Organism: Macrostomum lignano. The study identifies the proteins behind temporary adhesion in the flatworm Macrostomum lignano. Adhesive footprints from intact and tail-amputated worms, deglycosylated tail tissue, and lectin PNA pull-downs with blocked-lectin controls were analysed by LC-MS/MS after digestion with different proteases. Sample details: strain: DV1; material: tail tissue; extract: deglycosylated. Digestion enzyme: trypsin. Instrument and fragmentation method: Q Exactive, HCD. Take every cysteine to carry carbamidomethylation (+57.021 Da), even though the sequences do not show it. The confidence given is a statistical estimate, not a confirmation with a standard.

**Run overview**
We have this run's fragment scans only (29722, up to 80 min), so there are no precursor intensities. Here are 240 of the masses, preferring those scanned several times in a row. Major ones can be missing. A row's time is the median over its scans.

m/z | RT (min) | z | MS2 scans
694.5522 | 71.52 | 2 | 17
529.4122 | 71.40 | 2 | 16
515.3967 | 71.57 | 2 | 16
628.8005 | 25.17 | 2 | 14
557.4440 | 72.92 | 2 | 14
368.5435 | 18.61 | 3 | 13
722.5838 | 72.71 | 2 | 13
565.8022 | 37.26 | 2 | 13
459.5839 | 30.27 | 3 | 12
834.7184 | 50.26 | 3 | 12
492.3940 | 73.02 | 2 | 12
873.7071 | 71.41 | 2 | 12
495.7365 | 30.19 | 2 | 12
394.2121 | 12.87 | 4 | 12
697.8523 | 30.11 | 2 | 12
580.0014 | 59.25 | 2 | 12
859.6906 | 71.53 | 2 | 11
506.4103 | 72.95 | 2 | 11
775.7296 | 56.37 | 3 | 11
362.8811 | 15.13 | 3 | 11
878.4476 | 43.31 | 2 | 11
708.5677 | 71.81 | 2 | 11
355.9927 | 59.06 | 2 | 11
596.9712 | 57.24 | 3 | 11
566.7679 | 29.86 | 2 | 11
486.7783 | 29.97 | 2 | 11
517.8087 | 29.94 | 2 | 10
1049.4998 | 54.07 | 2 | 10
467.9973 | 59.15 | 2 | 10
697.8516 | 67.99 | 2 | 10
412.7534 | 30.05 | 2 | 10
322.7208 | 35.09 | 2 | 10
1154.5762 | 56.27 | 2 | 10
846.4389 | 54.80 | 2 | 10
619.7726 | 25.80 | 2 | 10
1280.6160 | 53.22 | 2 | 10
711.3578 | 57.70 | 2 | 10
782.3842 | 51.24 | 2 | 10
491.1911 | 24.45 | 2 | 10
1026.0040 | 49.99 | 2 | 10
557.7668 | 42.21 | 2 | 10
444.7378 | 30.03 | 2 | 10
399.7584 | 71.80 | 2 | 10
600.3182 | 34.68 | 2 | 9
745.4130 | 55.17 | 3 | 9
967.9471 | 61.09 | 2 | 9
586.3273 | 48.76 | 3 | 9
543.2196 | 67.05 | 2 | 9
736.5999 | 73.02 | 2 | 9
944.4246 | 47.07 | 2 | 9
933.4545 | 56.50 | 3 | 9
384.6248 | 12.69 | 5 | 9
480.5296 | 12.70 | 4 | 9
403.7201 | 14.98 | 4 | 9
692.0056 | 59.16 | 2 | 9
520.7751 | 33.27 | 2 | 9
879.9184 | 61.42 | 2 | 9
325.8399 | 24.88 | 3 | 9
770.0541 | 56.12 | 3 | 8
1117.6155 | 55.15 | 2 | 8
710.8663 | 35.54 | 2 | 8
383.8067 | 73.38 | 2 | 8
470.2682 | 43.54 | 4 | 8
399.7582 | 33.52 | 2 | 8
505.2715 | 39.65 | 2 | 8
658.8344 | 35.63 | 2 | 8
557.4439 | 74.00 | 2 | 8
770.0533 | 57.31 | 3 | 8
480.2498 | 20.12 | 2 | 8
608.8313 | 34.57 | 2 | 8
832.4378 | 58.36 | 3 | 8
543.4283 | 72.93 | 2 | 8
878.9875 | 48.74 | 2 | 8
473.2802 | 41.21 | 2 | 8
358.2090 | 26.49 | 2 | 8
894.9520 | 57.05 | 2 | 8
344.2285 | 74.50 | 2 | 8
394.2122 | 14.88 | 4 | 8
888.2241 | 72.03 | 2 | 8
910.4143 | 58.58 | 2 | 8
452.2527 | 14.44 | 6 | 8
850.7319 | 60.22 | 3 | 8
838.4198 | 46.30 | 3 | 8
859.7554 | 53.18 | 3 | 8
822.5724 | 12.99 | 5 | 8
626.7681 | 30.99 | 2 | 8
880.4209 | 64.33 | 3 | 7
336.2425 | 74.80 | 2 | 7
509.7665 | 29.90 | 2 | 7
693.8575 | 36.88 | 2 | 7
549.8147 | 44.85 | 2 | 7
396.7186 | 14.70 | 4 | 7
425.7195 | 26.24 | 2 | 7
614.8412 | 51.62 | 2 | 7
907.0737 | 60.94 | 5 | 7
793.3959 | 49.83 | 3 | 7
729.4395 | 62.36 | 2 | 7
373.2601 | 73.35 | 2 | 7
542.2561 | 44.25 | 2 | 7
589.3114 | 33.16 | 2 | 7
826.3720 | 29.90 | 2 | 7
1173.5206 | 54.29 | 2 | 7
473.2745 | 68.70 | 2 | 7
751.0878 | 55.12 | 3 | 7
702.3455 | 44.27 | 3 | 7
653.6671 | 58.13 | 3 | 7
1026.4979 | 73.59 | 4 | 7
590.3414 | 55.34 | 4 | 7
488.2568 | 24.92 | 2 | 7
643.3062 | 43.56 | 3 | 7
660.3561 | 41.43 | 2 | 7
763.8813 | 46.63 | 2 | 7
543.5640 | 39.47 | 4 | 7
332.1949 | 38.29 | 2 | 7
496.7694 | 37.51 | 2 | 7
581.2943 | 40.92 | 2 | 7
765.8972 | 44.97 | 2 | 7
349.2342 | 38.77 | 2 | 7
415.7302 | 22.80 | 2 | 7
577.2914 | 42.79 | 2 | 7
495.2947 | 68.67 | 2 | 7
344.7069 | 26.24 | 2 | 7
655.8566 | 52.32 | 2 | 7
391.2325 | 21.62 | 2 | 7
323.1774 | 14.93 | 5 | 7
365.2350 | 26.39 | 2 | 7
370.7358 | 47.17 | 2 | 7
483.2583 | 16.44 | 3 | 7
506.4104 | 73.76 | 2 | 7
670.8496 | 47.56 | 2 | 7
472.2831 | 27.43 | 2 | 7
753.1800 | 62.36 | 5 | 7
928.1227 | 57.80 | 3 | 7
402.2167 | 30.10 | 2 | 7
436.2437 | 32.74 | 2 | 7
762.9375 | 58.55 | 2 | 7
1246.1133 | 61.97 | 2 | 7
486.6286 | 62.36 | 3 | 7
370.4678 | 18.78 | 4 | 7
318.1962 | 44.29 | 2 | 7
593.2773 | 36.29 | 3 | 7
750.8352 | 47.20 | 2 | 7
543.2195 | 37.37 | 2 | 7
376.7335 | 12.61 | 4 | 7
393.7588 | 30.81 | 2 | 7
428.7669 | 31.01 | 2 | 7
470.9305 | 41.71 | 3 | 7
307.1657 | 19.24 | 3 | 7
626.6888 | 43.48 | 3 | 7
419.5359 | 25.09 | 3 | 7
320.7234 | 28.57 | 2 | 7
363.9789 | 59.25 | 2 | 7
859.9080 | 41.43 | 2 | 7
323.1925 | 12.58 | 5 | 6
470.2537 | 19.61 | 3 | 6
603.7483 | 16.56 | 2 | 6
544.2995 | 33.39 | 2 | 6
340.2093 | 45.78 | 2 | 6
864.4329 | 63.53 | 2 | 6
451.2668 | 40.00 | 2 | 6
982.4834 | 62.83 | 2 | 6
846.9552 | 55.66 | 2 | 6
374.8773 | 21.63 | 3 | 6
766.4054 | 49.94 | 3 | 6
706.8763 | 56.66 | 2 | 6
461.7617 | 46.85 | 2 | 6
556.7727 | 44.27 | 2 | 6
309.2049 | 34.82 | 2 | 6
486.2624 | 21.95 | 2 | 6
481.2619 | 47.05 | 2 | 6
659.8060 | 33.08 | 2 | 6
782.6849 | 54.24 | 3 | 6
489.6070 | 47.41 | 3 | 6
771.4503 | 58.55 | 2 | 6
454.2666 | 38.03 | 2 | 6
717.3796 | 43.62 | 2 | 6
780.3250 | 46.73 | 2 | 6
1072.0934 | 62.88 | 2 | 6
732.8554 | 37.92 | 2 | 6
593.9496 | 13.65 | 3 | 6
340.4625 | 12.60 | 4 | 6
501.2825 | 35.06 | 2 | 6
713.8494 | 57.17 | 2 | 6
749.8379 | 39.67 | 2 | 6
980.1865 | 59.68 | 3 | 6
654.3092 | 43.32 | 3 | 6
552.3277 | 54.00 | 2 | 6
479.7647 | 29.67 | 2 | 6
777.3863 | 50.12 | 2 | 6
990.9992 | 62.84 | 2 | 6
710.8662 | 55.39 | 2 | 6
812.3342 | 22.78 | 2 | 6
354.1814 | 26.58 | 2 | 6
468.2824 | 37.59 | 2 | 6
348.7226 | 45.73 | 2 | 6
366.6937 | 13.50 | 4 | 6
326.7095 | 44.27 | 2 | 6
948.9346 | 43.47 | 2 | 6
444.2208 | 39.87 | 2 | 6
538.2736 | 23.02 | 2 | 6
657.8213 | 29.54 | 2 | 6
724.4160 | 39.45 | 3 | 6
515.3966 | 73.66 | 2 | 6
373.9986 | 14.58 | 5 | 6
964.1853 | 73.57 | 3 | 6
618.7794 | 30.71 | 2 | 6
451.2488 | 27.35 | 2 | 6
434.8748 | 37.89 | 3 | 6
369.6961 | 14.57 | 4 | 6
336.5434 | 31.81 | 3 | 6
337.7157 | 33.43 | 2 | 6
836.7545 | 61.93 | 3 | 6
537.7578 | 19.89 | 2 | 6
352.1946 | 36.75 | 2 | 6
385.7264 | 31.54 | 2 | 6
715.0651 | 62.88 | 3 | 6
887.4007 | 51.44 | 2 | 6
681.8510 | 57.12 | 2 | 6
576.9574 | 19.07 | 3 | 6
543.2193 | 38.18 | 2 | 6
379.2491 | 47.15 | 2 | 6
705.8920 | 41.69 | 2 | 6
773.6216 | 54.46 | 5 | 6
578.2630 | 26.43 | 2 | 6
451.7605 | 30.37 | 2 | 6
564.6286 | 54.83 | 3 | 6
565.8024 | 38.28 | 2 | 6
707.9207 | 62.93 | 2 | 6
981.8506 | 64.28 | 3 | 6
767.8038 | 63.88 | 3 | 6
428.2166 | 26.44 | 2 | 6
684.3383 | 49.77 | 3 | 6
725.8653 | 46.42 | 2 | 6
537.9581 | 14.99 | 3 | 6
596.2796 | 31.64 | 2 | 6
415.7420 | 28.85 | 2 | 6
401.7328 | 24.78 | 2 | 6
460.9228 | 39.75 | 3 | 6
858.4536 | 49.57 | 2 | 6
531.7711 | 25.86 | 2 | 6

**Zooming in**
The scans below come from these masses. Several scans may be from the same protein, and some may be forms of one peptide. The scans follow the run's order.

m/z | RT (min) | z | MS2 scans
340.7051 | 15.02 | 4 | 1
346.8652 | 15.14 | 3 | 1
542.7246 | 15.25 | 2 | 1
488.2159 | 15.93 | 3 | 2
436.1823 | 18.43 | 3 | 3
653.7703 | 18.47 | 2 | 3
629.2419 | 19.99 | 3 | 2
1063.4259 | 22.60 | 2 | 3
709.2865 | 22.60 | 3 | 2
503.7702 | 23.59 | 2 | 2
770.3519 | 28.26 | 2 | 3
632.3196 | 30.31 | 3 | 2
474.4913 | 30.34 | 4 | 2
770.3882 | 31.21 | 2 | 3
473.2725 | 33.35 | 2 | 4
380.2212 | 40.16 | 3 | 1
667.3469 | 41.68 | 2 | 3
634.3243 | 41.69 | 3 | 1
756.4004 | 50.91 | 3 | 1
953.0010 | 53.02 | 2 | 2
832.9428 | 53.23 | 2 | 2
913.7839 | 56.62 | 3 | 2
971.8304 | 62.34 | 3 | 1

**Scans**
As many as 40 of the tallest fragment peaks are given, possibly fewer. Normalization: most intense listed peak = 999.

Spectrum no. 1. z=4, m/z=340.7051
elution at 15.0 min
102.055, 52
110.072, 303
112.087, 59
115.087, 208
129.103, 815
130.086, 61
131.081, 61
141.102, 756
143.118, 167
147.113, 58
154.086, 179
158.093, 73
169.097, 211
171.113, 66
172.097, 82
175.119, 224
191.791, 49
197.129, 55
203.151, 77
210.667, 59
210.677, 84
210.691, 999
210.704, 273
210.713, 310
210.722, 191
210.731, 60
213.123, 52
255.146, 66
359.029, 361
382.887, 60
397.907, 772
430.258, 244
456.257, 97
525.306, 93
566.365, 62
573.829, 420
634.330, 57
Candidates: no reliable match

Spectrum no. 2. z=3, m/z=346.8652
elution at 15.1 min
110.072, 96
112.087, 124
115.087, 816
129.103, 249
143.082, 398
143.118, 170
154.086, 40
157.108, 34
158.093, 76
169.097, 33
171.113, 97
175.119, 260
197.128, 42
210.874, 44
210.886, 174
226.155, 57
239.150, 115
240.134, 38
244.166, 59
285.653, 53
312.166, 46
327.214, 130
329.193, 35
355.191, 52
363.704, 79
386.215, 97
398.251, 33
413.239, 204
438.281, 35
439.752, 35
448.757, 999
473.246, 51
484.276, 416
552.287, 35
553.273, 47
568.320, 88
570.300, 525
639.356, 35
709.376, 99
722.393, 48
Candidates:
#1 AAAVRPSGPGR, 0.99
Ions assigned:
112.087	immonium R-NH3
115.087	a2
143.082	b2
143.118	int(AV-CO)
157.108	y1-H2O
158.093	y1-NH3
171.113	int(AV)
175.119	y1
285.653	y6++
312.166	y3-NH3
327.214	int(AVR)
329.193	y3
355.191	y7-NH3++
363.704	y7++
386.215	y4
398.251	int(AAVR)
413.239	y8++
439.752	y9-H2O++
448.757	y9++
473.246	y5
484.276	y10++
552.287	y6-H2O
553.273	y6-NH3
570.300	y6
709.376	y7-NH3

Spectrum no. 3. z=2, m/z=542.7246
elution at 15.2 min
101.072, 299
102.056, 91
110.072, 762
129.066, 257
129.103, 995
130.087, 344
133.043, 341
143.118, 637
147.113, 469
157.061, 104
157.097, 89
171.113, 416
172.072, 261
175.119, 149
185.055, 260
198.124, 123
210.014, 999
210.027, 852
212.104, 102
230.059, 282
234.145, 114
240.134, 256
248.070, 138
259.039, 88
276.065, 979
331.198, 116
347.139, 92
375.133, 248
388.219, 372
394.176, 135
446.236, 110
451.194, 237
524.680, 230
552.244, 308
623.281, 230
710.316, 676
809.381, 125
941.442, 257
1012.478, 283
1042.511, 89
Candidates:
#1 CDVSAGTCSK, 0.99
Ions assigned:
129.103	y1-H2O
130.087	y1-NH3
133.043	a1
147.113	y1
234.145	y2
248.070	a2
276.065	b2
347.139	a3
375.133	b3
394.176	y3
552.244	y5
623.281	y6
710.316	y7
809.381	y8

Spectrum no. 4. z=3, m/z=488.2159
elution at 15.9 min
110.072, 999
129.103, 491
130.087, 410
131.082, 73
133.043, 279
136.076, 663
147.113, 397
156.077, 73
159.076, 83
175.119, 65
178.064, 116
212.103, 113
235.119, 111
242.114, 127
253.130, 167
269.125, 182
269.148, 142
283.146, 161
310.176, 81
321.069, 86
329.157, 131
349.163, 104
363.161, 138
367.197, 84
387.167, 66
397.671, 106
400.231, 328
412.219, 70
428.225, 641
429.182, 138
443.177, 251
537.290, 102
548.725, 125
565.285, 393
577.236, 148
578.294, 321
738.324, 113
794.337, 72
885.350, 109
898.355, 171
Candidates:
#1 RDGVHCCPNGYK, 0.99
Ions assigned:
110.072	immonium H
129.103	y1-H2O
130.087	y1-NH3
133.043	immonium C(cam)
136.076	immonium Y
147.113	y1
156.077	b3-H2O++
212.103	int(PN)
269.125	int(PNG)
283.146	b5++
310.176	y2
321.069	int(CC)
329.157	b3
363.161	b6++
367.197	y3
400.231	a4
428.225	b4
443.177	b7++
537.290	a5
548.725	b9++
565.285	b5
577.236	b10++
578.294	y5
738.324	y6
885.350	b7
898.355	y7

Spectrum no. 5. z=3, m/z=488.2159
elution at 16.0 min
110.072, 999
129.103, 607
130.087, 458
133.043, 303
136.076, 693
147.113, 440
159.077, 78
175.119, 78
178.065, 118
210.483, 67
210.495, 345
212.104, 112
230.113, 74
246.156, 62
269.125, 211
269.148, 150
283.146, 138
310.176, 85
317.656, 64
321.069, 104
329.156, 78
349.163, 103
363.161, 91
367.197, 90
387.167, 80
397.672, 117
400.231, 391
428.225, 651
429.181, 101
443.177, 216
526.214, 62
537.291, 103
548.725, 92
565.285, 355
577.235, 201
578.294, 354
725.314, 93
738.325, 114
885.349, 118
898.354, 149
The same precursor as scan 4 and at about the same time. The peaks in common include scan 4's b9++, b10++, y1, y2, y3, y5, y6 and y7.
Candidates:
#1 RDGVHCCPNGYK, 0.99
Ions assigned:
110.072	immonium H
129.103	y1-H2O
130.087	y1-NH3
133.043	immonium C(cam)
136.076	immonium Y
147.113	y1
212.104	int(PN)
269.125	int(PNG)
283.146	b5++
310.176	y2
321.069	int(CC)
329.156	b3
363.161	b6++
367.197	y3
400.231	a4
428.225	b4
443.177	b7++
537.291	a5
548.725	b9++
565.285	b5
577.235	b10++
578.294	y5
725.314	b6
738.325	y6
885.349	b7
898.354	y7

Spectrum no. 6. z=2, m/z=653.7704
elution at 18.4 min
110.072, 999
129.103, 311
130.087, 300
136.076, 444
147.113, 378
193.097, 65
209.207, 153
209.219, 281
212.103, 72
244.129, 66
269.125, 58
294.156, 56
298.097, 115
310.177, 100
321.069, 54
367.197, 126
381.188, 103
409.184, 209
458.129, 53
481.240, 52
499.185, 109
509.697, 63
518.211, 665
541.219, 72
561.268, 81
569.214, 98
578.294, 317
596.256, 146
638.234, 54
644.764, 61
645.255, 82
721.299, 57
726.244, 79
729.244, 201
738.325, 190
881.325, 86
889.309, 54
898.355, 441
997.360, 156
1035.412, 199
Against scan 4, this peptide measures about 156.10 Da lighter. The peaks in common include scan 4's y1, y2, y3, y5, y6 and y7. Shifted by that mass, divided by the ion's charge: that scan's b5 to 409.184 (b4 here), b7 to 729.244 (b6 here), b10++ to 499.185 (b9++ here).
Candidates:
#1 DGVHCCPNGYK, 0.99
Ions assigned:
110.072	immonium H
129.103	y1-H2O
130.087	y1-NH3
136.076	immonium Y
147.113	y1
212.103	int(PN)
244.129	a3
269.125	int(PNG)
294.156	int(GVH)
298.097	int(HC)
310.177	y2
321.069	int(CC)
367.197	y3
381.188	a4
409.184	b4
458.129	int(HCC)
481.240	y4
499.185	b9++
509.697	y8-NH3++
518.211	y8++
541.219	a5
561.268	y5-NH3
569.214	b5
578.294	y5
596.256	y10++
644.764	p-H2O++
645.255	p-NH3++
721.299	y6-NH3
729.244	b6
738.325	y6
881.325	y7-NH3
898.355	y7
997.360	b9
1035.412	y8

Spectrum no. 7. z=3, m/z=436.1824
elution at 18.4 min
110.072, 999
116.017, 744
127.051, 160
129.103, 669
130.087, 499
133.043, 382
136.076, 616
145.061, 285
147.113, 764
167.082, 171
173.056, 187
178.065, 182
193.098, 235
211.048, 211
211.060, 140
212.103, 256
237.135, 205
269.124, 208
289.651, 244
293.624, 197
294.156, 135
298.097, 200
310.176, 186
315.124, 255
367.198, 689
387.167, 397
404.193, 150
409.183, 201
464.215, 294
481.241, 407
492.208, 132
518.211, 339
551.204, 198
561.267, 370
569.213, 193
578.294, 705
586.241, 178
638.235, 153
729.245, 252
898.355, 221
The same neutral mass as scan 6, at another charge and at about the same time. Shared peaks include scan 6's b6, y1, y2, y3, y4, y5, y7 and y8++.
Candidates:
#1 DGVHCCPNGYK, 0.99
Ions assigned:
110.072	immonium H
129.103	y1-H2O
130.087	y1-NH3
133.043	immonium C(cam)
136.076	immonium Y
145.061	a2
147.113	y1
173.056	b2
212.103	int(PN)
237.135	int(VH)
269.124	int(PNG)
289.651	y5++
294.156	int(GVH)
298.097	int(HC)
310.176	y2
367.198	y3
409.183	b4
464.215	y4-NH3
481.241	y4
518.211	y8++
551.204	b5-H2O
561.267	y5-NH3
569.213	b5
578.294	y5
729.245	b6
898.355	y7

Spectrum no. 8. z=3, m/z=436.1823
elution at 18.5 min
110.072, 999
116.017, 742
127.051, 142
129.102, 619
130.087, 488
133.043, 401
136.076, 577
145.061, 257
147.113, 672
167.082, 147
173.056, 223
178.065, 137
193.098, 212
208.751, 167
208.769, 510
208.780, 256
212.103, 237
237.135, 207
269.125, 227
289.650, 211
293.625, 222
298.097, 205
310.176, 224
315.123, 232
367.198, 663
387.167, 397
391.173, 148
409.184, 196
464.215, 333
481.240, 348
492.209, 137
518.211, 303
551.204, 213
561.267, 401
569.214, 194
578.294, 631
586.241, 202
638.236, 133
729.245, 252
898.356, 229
The same precursor as scan 7 and at about the same time. The peaks in common include that scan's y1, y2, y3, y4, y5, y5++, y7 and y8++.
Candidates:
#1 DGVHCCPNGYK, 0.99
Ions assigned:
110.072	immonium H
129.102	y1-H2O
130.087	y1-NH3
133.043	immonium C(cam)
136.076	immonium Y
145.061	a2
147.113	y1
173.056	b2
212.103	int(PN)
237.135	int(VH)
269.125	int(PNG)
289.650	y5++
298.097	int(HC)
310.176	y2
367.198	y3
391.173	b4-H2O
409.184	b4
464.215	y4-NH3
481.240	y4
518.211	y8++
551.204	b5-H2O
561.267	y5-NH3
569.214	b5
578.294	y5
729.245	b6
898.356	y7

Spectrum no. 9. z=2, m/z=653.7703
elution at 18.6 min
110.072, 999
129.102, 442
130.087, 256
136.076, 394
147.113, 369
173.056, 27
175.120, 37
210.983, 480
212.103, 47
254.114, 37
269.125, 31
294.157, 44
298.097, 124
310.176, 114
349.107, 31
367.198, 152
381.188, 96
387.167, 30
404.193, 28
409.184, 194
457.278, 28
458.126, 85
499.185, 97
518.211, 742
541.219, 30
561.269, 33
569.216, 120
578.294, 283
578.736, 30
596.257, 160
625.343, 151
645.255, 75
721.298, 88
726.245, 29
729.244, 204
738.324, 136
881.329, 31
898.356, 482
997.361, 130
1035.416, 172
The same precursor as scan 6 and at about the same time. Shared peaks include scan 6's y2, y3, y5, y6, y7, y8, y8++ and y10++.
Candidates:
#1 DGVHCCPNGYK, 0.99
Ions assigned:
110.072	immonium H
129.102	y1-H2O
130.087	y1-NH3
136.076	immonium Y
147.113	y1
173.056	b2
212.103	int(PN)
254.114	b3-H2O
269.125	int(PNG)
294.157	int(GVH)
298.097	int(HC)
310.176	y2
367.198	y3
381.188	a4
409.184	b4
458.126	int(HCC)
499.185	b9++
518.211	y8++
541.219	a5
561.269	y5-NH3
569.216	b5
578.294	y5
596.257	y10++
645.255	p-NH3++
721.298	y6-NH3
729.244	b6
738.324	y6
881.329	y7-NH3
898.356	y7
997.361	b9
1035.416	y8

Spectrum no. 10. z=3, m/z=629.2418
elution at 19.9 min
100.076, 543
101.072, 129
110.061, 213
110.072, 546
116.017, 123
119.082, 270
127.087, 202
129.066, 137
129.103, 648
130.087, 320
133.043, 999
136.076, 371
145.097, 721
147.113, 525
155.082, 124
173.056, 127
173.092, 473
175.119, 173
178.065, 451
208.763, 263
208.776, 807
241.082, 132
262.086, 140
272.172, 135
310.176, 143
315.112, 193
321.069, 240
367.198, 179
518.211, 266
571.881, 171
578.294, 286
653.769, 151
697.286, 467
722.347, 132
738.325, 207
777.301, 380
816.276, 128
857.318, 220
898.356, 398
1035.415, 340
Compared with scan 6, the neutral mass is about 579.18 Da heavier. The peaks in common include scan 6's y1, y2, y3, y5, y6, y7, y8 and y8++.
Candidates:
#1 ATCCSDGVHCCPNGYK, 0.99
Ions assigned:
110.072	immonium H
129.103	y1-H2O
130.087	y1-NH3
133.043	immonium C(cam)
136.076	immonium Y
145.097	a2
147.113	y1
155.082	b2-H2O
173.056	int(DG)
173.092	b2
262.086	int(TC)
310.176	y2
315.112	b3-H2O
321.069	int(CC)
367.198	y3
518.211	y8++
571.881	y14+++
578.294	y5
653.769	y11++
697.286	y12++
738.325	y6
777.301	y13++
857.318	y14++
898.356	y7
1035.415	y8

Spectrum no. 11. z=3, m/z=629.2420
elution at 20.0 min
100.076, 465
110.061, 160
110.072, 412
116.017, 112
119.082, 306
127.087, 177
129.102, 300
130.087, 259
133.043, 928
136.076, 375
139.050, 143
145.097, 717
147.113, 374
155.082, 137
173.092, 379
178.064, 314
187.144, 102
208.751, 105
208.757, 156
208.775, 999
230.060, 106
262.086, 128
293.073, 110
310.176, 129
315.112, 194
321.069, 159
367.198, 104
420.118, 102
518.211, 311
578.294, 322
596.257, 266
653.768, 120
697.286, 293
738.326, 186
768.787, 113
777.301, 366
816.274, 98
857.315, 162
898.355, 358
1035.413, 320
Same precursor as scan 10 and at about the same time. The peaks in common include scan 10's y6, y7, y8, y8++, y11++, y12++, y13++ and y14++.
Candidates:
#1 ATCCSDGVHCCPNGYK, 0.99
Ions assigned:
110.072	immonium H
129.102	y1-H2O
130.087	y1-NH3
133.043	immonium C(cam)
136.076	immonium Y
145.097	a2
147.113	y1
155.082	b2-H2O
173.092	b2
262.086	int(TC)
293.073	int(CC-CO)
310.176	y2
315.112	b3-H2O
321.069	int(CC)
367.198	y3
420.118	int(CSDG)
518.211	y8++
578.294	y5
596.257	y10++
653.768	y11++
697.286	y12++
738.326	y6
768.787	y13-NH3++
777.301	y13++
857.315	y14++
898.355	y7
1035.413	y8

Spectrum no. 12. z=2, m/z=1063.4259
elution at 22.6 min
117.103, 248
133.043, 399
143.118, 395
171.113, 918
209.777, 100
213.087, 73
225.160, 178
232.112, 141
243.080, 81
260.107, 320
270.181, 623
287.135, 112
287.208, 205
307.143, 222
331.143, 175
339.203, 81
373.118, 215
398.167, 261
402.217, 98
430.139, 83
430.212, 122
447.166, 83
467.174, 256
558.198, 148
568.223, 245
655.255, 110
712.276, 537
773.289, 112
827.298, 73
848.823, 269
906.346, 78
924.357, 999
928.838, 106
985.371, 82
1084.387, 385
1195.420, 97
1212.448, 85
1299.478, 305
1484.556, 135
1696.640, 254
Candidates:
#1 AVVCPDGQSQCPDGSTCCK, 0.99
Ions assigned:
133.043	immonium C(cam)
143.118	a2
171.113	b2
213.087	int(PD)
232.112	int(VC-CO)
260.107	int(VC)
270.181	b3
307.143	y2
373.118	int(CPD)
398.167	int(PDGQ)
402.217	a4
430.139	int(CPDG)
430.212	b4
467.174	y3
568.223	y4
655.255	y5
712.276	y6
827.298	y7
848.823	y15++
906.346	y8-H2O
924.357	y8
928.838	y16++
1084.387	y9
1195.420	y10-NH3
1212.448	y10
1299.478	y11
1484.556	y13
1696.640	y15

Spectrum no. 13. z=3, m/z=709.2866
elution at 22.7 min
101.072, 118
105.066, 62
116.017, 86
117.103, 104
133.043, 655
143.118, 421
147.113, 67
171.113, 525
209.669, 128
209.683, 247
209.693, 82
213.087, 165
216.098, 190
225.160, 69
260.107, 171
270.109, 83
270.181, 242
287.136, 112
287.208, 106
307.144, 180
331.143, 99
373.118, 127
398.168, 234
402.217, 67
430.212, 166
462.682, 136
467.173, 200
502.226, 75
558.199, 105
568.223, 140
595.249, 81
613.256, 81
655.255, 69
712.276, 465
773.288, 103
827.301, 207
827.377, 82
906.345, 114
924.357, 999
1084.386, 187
Same neutral mass as scan 12, at another charge and at about the same time. Shared peaks include scan 12's y2, y3, y4, y5, y6, y7, y8 and y9.
Candidates:
#1 AVVCPDGQSQCPDGSTCCK, 0.99
Ions assigned:
101.072	immonium Q
133.043	immonium C(cam)
143.118	a2
147.113	y1
171.113	b2
213.087	int(PD)
216.098	int(QS)
260.107	int(VC)
270.109	int(PDG)
270.181	b3
307.144	y2
373.118	int(CPD)
398.168	int(PDGQ)
402.217	a4
430.212	b4
462.682	y8++
467.173	y3
568.223	y4
613.256	int(PDGQSQ)
655.255	y5
712.276	y6
827.301	y7
827.377	b8
906.345	y8-H2O
924.357	y8
1084.386	y9

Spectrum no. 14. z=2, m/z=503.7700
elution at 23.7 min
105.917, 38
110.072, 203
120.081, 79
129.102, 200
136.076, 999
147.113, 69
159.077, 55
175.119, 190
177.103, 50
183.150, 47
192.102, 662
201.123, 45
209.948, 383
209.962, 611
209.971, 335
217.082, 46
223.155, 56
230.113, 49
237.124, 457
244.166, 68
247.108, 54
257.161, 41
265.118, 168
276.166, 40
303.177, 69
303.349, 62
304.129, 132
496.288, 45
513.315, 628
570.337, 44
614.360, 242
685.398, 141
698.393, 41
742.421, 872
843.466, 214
Candidates:
#1 YTGATPIAGR, 0.99
Ions assigned:
136.076	immonium Y
159.077	int(TG)
175.119	y1
230.113	int(TGA)
237.124	a2
247.108	b2-H2O
257.161	y5++
265.118	b2
303.177	y3
304.129	b3-H2O
496.288	y5-NH3
513.315	y5
614.360	y6
685.398	y7
742.421	y8
843.466	y9

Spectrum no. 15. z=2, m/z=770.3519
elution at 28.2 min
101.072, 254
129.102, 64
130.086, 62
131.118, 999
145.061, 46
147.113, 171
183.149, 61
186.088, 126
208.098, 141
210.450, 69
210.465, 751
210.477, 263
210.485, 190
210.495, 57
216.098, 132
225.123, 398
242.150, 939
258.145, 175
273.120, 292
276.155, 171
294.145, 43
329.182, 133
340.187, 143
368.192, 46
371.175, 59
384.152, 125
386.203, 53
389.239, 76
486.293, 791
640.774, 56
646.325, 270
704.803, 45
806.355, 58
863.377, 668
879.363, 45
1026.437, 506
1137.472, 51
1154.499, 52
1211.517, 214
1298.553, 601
Candidates:
#1 LQSGQYGCCPLEK, 0.99
Ions assigned:
101.072	immonium Q
129.102	y1-H2O
130.086	y1-NH3
145.061	int(SG)
147.113	y1
186.088	int(GQ)
216.098	int(QS)
225.123	b2-NH3
242.150	b2
258.145	y2-H2O
273.120	int(QSG)
276.155	y2
329.182	b3
340.187	int(PLE)
368.192	b4-H2O
371.175	int(CPL)
386.203	b4
389.239	y3
486.293	y4
640.774	y11-H2O++
646.325	y5
704.803	y12-H2O++
806.355	y6
863.377	y7
1026.437	y8
1137.472	y9-NH3
1154.499	y9
1211.517	y10
1298.553	y11

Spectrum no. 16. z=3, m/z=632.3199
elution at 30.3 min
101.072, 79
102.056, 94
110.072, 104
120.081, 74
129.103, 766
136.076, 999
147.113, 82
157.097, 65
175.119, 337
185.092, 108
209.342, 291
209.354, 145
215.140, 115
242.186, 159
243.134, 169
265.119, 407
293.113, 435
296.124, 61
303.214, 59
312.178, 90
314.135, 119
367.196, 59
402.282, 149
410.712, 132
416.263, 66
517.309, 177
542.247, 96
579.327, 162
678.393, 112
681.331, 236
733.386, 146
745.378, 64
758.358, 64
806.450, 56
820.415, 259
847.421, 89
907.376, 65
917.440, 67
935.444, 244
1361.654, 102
Candidates:
#1 YELKPSELDSTDDVKR, 0.99
Ions assigned:
102.056	immonium E
136.076	immonium Y
157.097	int(PS-CO)
175.119	y1
185.092	int(PS)
215.140	int(EL-CO)
242.186	int(LK)
243.134	int(EL)
265.119	a2
293.113	b2
296.124	int(PSE-H2O)
303.214	y2
314.135	int(PSE)
367.196	y6++
402.282	y3
410.712	y7++
517.309	y4
542.247	int(PSELD)
681.331	y12++
733.386	y6
745.378	y13++
820.415	y7
847.421	b7
917.440	y8-H2O
935.444	y8
1361.654	y12

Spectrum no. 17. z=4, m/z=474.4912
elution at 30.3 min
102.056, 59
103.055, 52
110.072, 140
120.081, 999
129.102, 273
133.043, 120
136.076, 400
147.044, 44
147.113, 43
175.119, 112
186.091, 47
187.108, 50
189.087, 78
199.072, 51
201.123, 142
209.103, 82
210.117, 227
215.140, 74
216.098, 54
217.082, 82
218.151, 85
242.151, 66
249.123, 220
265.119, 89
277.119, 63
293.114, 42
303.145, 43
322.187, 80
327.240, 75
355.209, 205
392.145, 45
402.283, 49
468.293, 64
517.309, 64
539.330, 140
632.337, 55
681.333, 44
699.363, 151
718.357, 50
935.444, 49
The same neutral mass as scan 16, at another charge and at about the same time. Shared peaks include scan 16's b2, y1, y3, y4, y8 and y12++.
Candidates:
#1 YELKPSELDSTDDVKR, 0.90
Ions assigned:
102.056	immonium E
136.076	immonium Y
175.119	y1
265.119	a2
293.114	b2
402.283	y3
517.309	y4
632.337	y5
681.333	y12++
935.444	y8

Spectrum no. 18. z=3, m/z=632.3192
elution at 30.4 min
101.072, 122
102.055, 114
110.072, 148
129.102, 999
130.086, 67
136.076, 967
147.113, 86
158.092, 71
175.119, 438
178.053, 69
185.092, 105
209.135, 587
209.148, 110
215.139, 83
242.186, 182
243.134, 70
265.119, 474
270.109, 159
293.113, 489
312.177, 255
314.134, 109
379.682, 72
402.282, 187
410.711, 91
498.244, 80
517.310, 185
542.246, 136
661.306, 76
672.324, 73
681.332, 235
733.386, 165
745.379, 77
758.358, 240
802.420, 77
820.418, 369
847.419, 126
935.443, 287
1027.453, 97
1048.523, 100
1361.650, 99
Same neutral mass as scan 17, in a different charge state and at about the same time. Shared peaks include that scan's b2, y1, y3, y4, y8 and y12++.
Candidates:
#1 YELKPSELDSTDDVKR, 0.99
Ions assigned:
102.055	immonium E
136.076	immonium Y
158.092	y1-NH3
175.119	y1
185.092	int(PS)
215.139	int(EL-CO)
242.186	int(LK)
243.134	int(EL)
265.119	a2
293.113	b2
314.134	int(PSE)
402.282	y3
410.711	y7++
517.310	y4
542.246	int(PSELD)
672.324	y12-H2O++
681.332	y12++
733.386	y6
745.379	y13++
820.418	y7
847.419	b7
935.443	y8
1048.523	y9
1361.650	y12

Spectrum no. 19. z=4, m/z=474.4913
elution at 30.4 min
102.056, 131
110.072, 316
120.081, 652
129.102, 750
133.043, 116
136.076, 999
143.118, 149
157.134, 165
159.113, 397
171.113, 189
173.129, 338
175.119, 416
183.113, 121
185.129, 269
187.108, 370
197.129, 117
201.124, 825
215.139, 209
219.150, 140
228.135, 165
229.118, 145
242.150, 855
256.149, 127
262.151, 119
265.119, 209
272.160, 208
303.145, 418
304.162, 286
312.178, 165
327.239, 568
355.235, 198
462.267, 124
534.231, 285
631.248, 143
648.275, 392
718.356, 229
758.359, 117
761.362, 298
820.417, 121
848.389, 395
Candidates:
#1 YELKPSELDSTDDVKR, 0.60
Ions assigned:
102.056	immonium E
136.076	immonium Y
175.119	y1
265.119	a2
820.417	y7

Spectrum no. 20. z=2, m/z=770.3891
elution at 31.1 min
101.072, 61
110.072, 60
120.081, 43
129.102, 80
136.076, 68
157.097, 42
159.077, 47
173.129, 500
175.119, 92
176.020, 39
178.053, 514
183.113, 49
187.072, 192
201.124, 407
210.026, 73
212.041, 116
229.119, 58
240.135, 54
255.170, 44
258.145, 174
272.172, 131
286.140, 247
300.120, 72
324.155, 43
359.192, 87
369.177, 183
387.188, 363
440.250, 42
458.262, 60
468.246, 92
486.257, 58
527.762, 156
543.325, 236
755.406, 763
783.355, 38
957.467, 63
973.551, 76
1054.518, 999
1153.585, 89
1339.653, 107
Candidates:
#1 TVGEVPSDPDTAVPR, 0.99
Ions assigned:
129.102	int(VG-CO)
157.097	int(VG)
159.077	int(GE-CO)
173.129	a2
175.119	y1
183.113	b2-H2O
187.072	int(GE)
201.124	b2
229.119	int(EV)
240.135	b3-H2O
258.145	b3
272.172	y2
286.140	int(VGE)
300.120	int(PSD)
359.192	a4
369.177	b4-H2O
387.188	b4
458.262	a5
468.246	b5-H2O
486.257	b5
527.762	y10++
543.325	y5
755.406	y7
957.467	y9
1054.518	y10
1153.585	y11
1339.653	y13

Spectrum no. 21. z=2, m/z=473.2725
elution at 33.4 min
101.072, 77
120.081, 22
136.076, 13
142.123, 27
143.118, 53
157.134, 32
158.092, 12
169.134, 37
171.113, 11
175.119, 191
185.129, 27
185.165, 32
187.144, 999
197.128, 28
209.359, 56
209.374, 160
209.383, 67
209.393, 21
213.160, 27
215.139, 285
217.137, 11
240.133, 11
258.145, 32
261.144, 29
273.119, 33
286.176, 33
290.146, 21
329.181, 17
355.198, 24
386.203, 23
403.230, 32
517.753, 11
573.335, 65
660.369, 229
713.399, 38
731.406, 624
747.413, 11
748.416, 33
Candidates:
#1 TLLQSIDR, 0.60
Ions assigned:
101.072	immonium Q
158.092	y1-NH3
175.119	y1
187.144	a2
197.128	b2-H2O
215.139	b2
273.119	y2-NH3
290.146	y2
329.181	int(LQS)
386.203	y3-NH3
403.230	y3
713.399	y6-H2O
731.406	y6

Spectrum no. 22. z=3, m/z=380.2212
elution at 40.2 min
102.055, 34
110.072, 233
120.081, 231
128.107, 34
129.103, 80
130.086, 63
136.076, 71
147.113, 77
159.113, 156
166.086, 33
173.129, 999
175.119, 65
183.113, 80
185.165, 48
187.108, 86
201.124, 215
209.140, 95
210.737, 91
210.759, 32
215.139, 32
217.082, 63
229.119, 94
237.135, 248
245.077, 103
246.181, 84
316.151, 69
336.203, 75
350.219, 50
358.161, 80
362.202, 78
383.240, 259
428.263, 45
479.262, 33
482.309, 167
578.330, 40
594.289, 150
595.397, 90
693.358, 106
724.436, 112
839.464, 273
Candidates:
#1 VSLDEIVHVK, 0.99
Ions assigned:
102.055	immonium E
110.072	immonium H
129.103	y1-H2O
130.086	y1-NH3
147.113	y1
159.113	a2
187.108	b2
246.181	y2
316.151	int(SLD)
336.203	int(VHV)
350.219	int(IVH)
358.161	int(LDE)
383.240	y3
479.262	int(EIVH)
482.309	y4
595.397	y5
724.436	y6
839.464	y7

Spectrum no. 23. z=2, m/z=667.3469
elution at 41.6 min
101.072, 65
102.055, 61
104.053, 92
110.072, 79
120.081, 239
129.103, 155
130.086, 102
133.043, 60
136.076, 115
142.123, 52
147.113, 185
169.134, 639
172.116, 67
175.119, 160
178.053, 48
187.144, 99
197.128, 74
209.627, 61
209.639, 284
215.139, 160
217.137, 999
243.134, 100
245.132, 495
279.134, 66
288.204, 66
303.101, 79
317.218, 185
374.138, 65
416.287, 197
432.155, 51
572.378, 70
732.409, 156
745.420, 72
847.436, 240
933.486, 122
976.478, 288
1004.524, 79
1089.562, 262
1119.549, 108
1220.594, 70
Candidates:
#1 IMIEDCGVVGIK, 0.99
Ions assigned:
102.055	immonium E
104.053	immonium M
129.103	y1-H2O
130.086	y1-NH3
133.043	immonium C(cam)
147.113	y1
215.139	int(IE-CO)
217.137	a2
243.134	int(IE)
245.132	b2
317.218	y3
416.287	y4
432.155	int(DCGV)
572.378	y6
732.409	y7
847.436	y8
976.478	y9
1089.562	y10
1220.594	y11

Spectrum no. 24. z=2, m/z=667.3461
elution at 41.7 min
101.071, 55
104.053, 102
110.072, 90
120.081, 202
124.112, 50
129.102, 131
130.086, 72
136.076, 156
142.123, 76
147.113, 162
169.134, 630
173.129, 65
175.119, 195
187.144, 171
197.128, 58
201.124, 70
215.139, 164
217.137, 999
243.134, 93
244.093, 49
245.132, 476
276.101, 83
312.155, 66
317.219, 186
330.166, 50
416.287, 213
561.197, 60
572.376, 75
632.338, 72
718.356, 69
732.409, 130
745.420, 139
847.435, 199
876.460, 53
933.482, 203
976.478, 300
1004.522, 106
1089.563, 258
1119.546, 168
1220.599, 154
Same precursor as scan 23 and at about the same time. Shared peaks include that scan's y3, y4, y6, y7, y8, y9, y10 and y11.
Candidates:
#1 IMIEDCGVVGIK, 0.99
Ions assigned:
104.053	immonium M
129.102	y1-H2O
130.086	y1-NH3
147.113	y1
215.139	int(IE-CO)
217.137	a2
243.134	int(IE)
245.132	b2
317.219	y3
416.287	y4
572.376	y6
732.409	y7
847.435	y8
976.478	y9
1089.563	y10
1220.599	y11

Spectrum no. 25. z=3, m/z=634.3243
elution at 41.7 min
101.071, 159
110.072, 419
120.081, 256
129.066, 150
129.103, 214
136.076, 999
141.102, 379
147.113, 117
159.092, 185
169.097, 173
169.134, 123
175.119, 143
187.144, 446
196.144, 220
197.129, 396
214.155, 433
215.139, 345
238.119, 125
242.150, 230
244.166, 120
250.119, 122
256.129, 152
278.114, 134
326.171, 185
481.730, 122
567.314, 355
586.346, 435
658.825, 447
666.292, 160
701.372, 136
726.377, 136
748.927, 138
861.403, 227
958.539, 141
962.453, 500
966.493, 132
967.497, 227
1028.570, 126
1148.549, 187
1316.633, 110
Candidates:
#1 QITLEPASVTCDWRPK, 0.99
Ions assigned:
101.071	a1
129.103	y1-H2O
141.102	int(PA-CO)
147.113	y1
159.092	immonium W
169.097	int(PA)
187.144	int(IT-CO)
197.129	int(IT-H2O)
214.155	a2
215.139	int(IT)
238.119	int(PAS-H2O)
242.150	b2
244.166	y2
256.129	int(PAS)
326.171	b3-NH3
481.730	y7++
567.314	b5-H2O
586.346	y4
658.825	y11++
701.372	y5
861.403	y6
962.453	y7
1148.549	y9
1316.633	y11

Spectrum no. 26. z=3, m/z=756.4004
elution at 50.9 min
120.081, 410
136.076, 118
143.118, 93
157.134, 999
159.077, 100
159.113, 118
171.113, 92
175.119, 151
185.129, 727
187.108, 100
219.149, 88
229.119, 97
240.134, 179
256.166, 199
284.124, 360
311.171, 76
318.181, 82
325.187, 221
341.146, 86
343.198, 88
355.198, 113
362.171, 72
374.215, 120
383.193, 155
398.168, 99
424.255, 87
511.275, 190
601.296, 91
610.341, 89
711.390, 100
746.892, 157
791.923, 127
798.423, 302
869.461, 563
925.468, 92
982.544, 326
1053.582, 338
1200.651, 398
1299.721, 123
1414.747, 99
Candidates:
#1 AIASVENPADVFAIASTVHAQR, 0.99
Ions assigned:
120.081	immonium F
157.134	a2
159.077	int(AS)
159.113	int(SV-CO)
175.119	y1
185.129	b2
187.108	int(SV)
229.119	int(VE)
256.166	b3
284.124	int(PAD)
318.181	int(VFA)
325.187	b4-H2O
341.146	int(ENP)
343.198	b4
362.171	int(DVF)
374.215	y3
383.193	int(PADV)
398.168	int(NPAD)
424.255	b5-H2O
511.275	y4
601.296	int(PADVFA)
610.341	y5
711.390	y6
791.923	y15++
798.423	y7
869.461	y8
982.544	y9
1053.582	y10
1200.651	y11
1299.721	y12
1414.747	y13

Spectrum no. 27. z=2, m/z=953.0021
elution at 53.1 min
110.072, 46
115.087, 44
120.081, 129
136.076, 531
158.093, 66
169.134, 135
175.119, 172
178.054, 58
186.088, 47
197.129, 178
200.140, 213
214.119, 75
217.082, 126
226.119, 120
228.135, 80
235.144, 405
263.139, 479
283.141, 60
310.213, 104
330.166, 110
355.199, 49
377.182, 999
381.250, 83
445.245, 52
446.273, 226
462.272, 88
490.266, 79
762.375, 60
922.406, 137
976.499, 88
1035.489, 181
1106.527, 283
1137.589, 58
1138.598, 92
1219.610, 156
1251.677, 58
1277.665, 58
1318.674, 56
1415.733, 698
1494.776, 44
Candidates:
#1 YVNLPVIALCNSDASLR, 0.99
Ions assigned:
136.076	immonium Y
158.093	y1-NH3
169.134	int(PV-CO)
175.119	y1
197.129	int(PV)
200.140	int(NL-CO)
214.119	int(VN)
228.135	int(NL)
235.144	a2
263.139	b2
310.213	int(LPV)
377.182	b3
381.250	int(PVIA)
446.273	y4
462.272	a4
490.266	b4
762.375	y7
922.406	y8
1035.489	y9
1106.527	y10
1219.610	y11
1318.674	y12
1415.733	y13

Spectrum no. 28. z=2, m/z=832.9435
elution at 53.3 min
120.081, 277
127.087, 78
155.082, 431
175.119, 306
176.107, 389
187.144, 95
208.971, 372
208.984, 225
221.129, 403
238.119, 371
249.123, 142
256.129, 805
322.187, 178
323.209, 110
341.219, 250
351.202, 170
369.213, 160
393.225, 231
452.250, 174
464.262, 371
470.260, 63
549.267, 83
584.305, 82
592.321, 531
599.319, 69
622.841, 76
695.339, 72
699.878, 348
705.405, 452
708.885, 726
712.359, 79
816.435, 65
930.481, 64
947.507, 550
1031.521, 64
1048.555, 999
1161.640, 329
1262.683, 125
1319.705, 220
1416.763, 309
Candidates:
#1 FTPGTLTNQIQAAFR, 0.99
Ions assigned:
120.081	immonium F
127.087	int(PG-CO)
155.082	int(PG)
175.119	y1
221.129	a2
238.119	int(TPG-H2O)
249.123	b2
256.129	int(TPG)
322.187	y2
369.213	int(PGTL)
393.225	y3
464.262	y4
470.260	int(PGTLT)
584.305	int(PGTLTN)
592.321	y5
599.319	b6-H2O
622.841	y11-H2O++
699.878	y13-H2O++
705.405	y6
708.885	y13++
816.435	y7-NH3
930.481	y8-NH3
947.507	y8
1031.521	y9-NH3
1048.555	y9
1161.640	y10
1262.683	y11
1319.705	y12
1416.763	y13

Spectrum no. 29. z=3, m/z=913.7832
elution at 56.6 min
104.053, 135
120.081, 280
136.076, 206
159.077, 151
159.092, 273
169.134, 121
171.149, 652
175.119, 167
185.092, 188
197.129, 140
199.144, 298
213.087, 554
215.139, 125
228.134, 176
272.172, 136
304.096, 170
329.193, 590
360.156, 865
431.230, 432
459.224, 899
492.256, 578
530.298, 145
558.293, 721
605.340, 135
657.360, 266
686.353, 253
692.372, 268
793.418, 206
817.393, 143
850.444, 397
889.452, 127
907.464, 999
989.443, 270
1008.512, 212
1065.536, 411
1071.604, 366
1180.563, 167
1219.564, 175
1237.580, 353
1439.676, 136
Candidates:
#1 VVPDFVVQMGDITTGDGTGGTSIYGPR, 0.99
Ions assigned:
104.053	immonium M
120.081	immonium F
136.076	immonium Y
159.077	int(TG)
169.134	int(VP-CO)
171.149	a2
175.119	y1
185.092	int(PD-CO)
197.129	int(VP)
199.144	b2
213.087	int(PD)
215.139	int(IT)
228.134	int(VQ)
272.172	y2
304.096	int(MGD)
329.193	y3
360.156	int(PDF)
431.230	int(IYGP)
459.224	int(VPDF)
492.256	y4
530.298	a5
558.293	b5
605.340	y5
657.360	b6
686.353	int(PDFVVQ)
692.372	y6
793.418	y7
850.444	y8
889.452	y9-H2O
907.464	y9
1008.512	y10
1065.536	y11
1180.563	y12
1219.564	y13-H2O
1237.580	y13
1439.676	y15

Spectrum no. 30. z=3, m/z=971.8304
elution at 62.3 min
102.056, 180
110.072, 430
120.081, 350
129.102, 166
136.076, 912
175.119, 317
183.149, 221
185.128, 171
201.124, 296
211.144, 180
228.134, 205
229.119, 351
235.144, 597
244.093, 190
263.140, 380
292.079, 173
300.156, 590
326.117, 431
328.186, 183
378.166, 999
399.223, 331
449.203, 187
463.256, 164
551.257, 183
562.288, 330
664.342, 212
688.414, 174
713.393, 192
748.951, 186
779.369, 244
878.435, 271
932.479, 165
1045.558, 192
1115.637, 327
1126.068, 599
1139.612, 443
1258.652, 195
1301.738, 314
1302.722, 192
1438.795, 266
Candidates:
#1 YVDIAVPCNNNNVHSVGLAWWLLTR via the M+2 peak, 0.90
Ions assigned:
110.072	immonium H
136.076	immonium Y
175.119	y1
185.128	int(IA)
201.124	int(DI-CO)
229.119	int(DI)
235.144	a2
263.140	b2
300.156	int(DIA)
328.186	int(VDI)
378.166	b3
399.223	int(VDIA)
562.288	b5
688.414	y5
1115.637	y9
1126.068	y19++
1258.652	y22-H2O++
1301.738	y11
1438.795	y12

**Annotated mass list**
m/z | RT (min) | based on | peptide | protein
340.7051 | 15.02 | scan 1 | unknown | -
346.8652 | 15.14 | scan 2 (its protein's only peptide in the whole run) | AAAVRPSGPGR | Reverse transcriptase domain-containing protein (A0A1I8IEC7) (rests on one peptide)
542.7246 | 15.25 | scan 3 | CDVSAGTCSK | Granulin b (A0A1I8JF82)
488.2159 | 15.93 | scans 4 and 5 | RDGVHCCPNGYK | Granulin b (A0A1I8JF82)
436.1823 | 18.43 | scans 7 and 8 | DGVHCCPNGYK | Granulin b (A0A1I8JF82)
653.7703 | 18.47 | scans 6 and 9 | DGVHCCPNGYK | Granulin b (A0A1I8JF82)
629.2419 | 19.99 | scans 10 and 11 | ATCCSDGVHCCPNGYK | Granulin b (A0A1I8JF82)
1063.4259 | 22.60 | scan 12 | AVVCPDGQSQCPDGSTCCK | Granulin b (A0A1I8JF82)
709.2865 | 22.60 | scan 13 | AVVCPDGQSQCPDGSTCCK | Granulin b (A0A1I8JF82)
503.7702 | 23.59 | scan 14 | YTGATPIAGR | 40S ribosomal protein SA (A0A267G4W3)
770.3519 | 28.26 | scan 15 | LQSGQYGCCPLEK | Granulin b (A0A1I8JF82)
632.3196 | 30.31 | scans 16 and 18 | YELKPSELDSTDDVKR | Peptidyl-prolyl cis-trans isomerase (A0A1I8HZ02)
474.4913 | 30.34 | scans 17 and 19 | YELKPSELDSTDDVKR | Peptidyl-prolyl cis-trans isomerase (A0A1I8HZ02)
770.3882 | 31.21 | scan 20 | TVGEVPSDPDTAVPR | Peptidyl-prolyl cis-trans isomerase (A0A1I8HZ02)
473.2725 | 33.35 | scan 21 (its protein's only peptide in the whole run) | TLLQSIDR (uncertain) | MYND-type domain-containing protein (A0A267EXB8), if the peptide is right (rests on one peptide)
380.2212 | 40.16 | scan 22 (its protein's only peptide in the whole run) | VSLDEIVHVK | U6 snRNA-associated Sm-like protein LSm3 (A0A1I8G444) (rests on one peptide)
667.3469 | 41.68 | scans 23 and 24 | IMIEDCGVVGIK | Peptidyl-prolyl cis-trans isomerase (A0A1I8HZ02)
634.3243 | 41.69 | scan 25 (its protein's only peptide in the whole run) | QITLEPASVTCDWRPK | Desmoplakin SH3 domain-containing protein (A0A267FF11) (rests on one peptide)
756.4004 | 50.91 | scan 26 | AIASVENPADVFAIASTVHAQR | a variant or close relative of 40S ribosomal protein SA (A0A267G4W3)
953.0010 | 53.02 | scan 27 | YVNLPVIALCNSDASLR | 40S ribosomal protein SA (A0A267G4W3)
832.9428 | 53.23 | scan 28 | FTPGTLTNQIQAAFR | 40S ribosomal protein SA (A0A267G4W3)
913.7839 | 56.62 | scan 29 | VVPDFVVQMGDITTGDGTGGTSIYGPR | Peptidyl-prolyl cis-trans isomerase (A0A1I8HZ02)
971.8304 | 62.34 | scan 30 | YVDIAVPCNNNNVHSVGLAWWLLTR via the M+2 peak | a variant or close relative of 40S ribosomal protein SA (A0A267G4W3)

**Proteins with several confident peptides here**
- Scans 3, 4, 5, 6, 7, 8, 9, 10, 11, 12, 13 and 15: 6 peptides of Granulin b (A0A1I8JF82). These scans cover residues 32-44, 49-70, 86-104 and 118-133 of its 574 residues.
- Scans 14, 26, 27, 28 and 30: 5 peptides of 40S ribosomal protein SA (BOX15_Mlig029035g3, A0A267G4W3) or of its close relatives.
- Scans 16, 17, 18, 20, 23, 24 and 29: 4 peptides of Peptidyl-prolyl cis-trans isomerase (A0A1I8HZ02). These scans cover residues 94-120, 179-193, 196-207 and 210-225 of its 228 residues. Scan 19 may belong here too.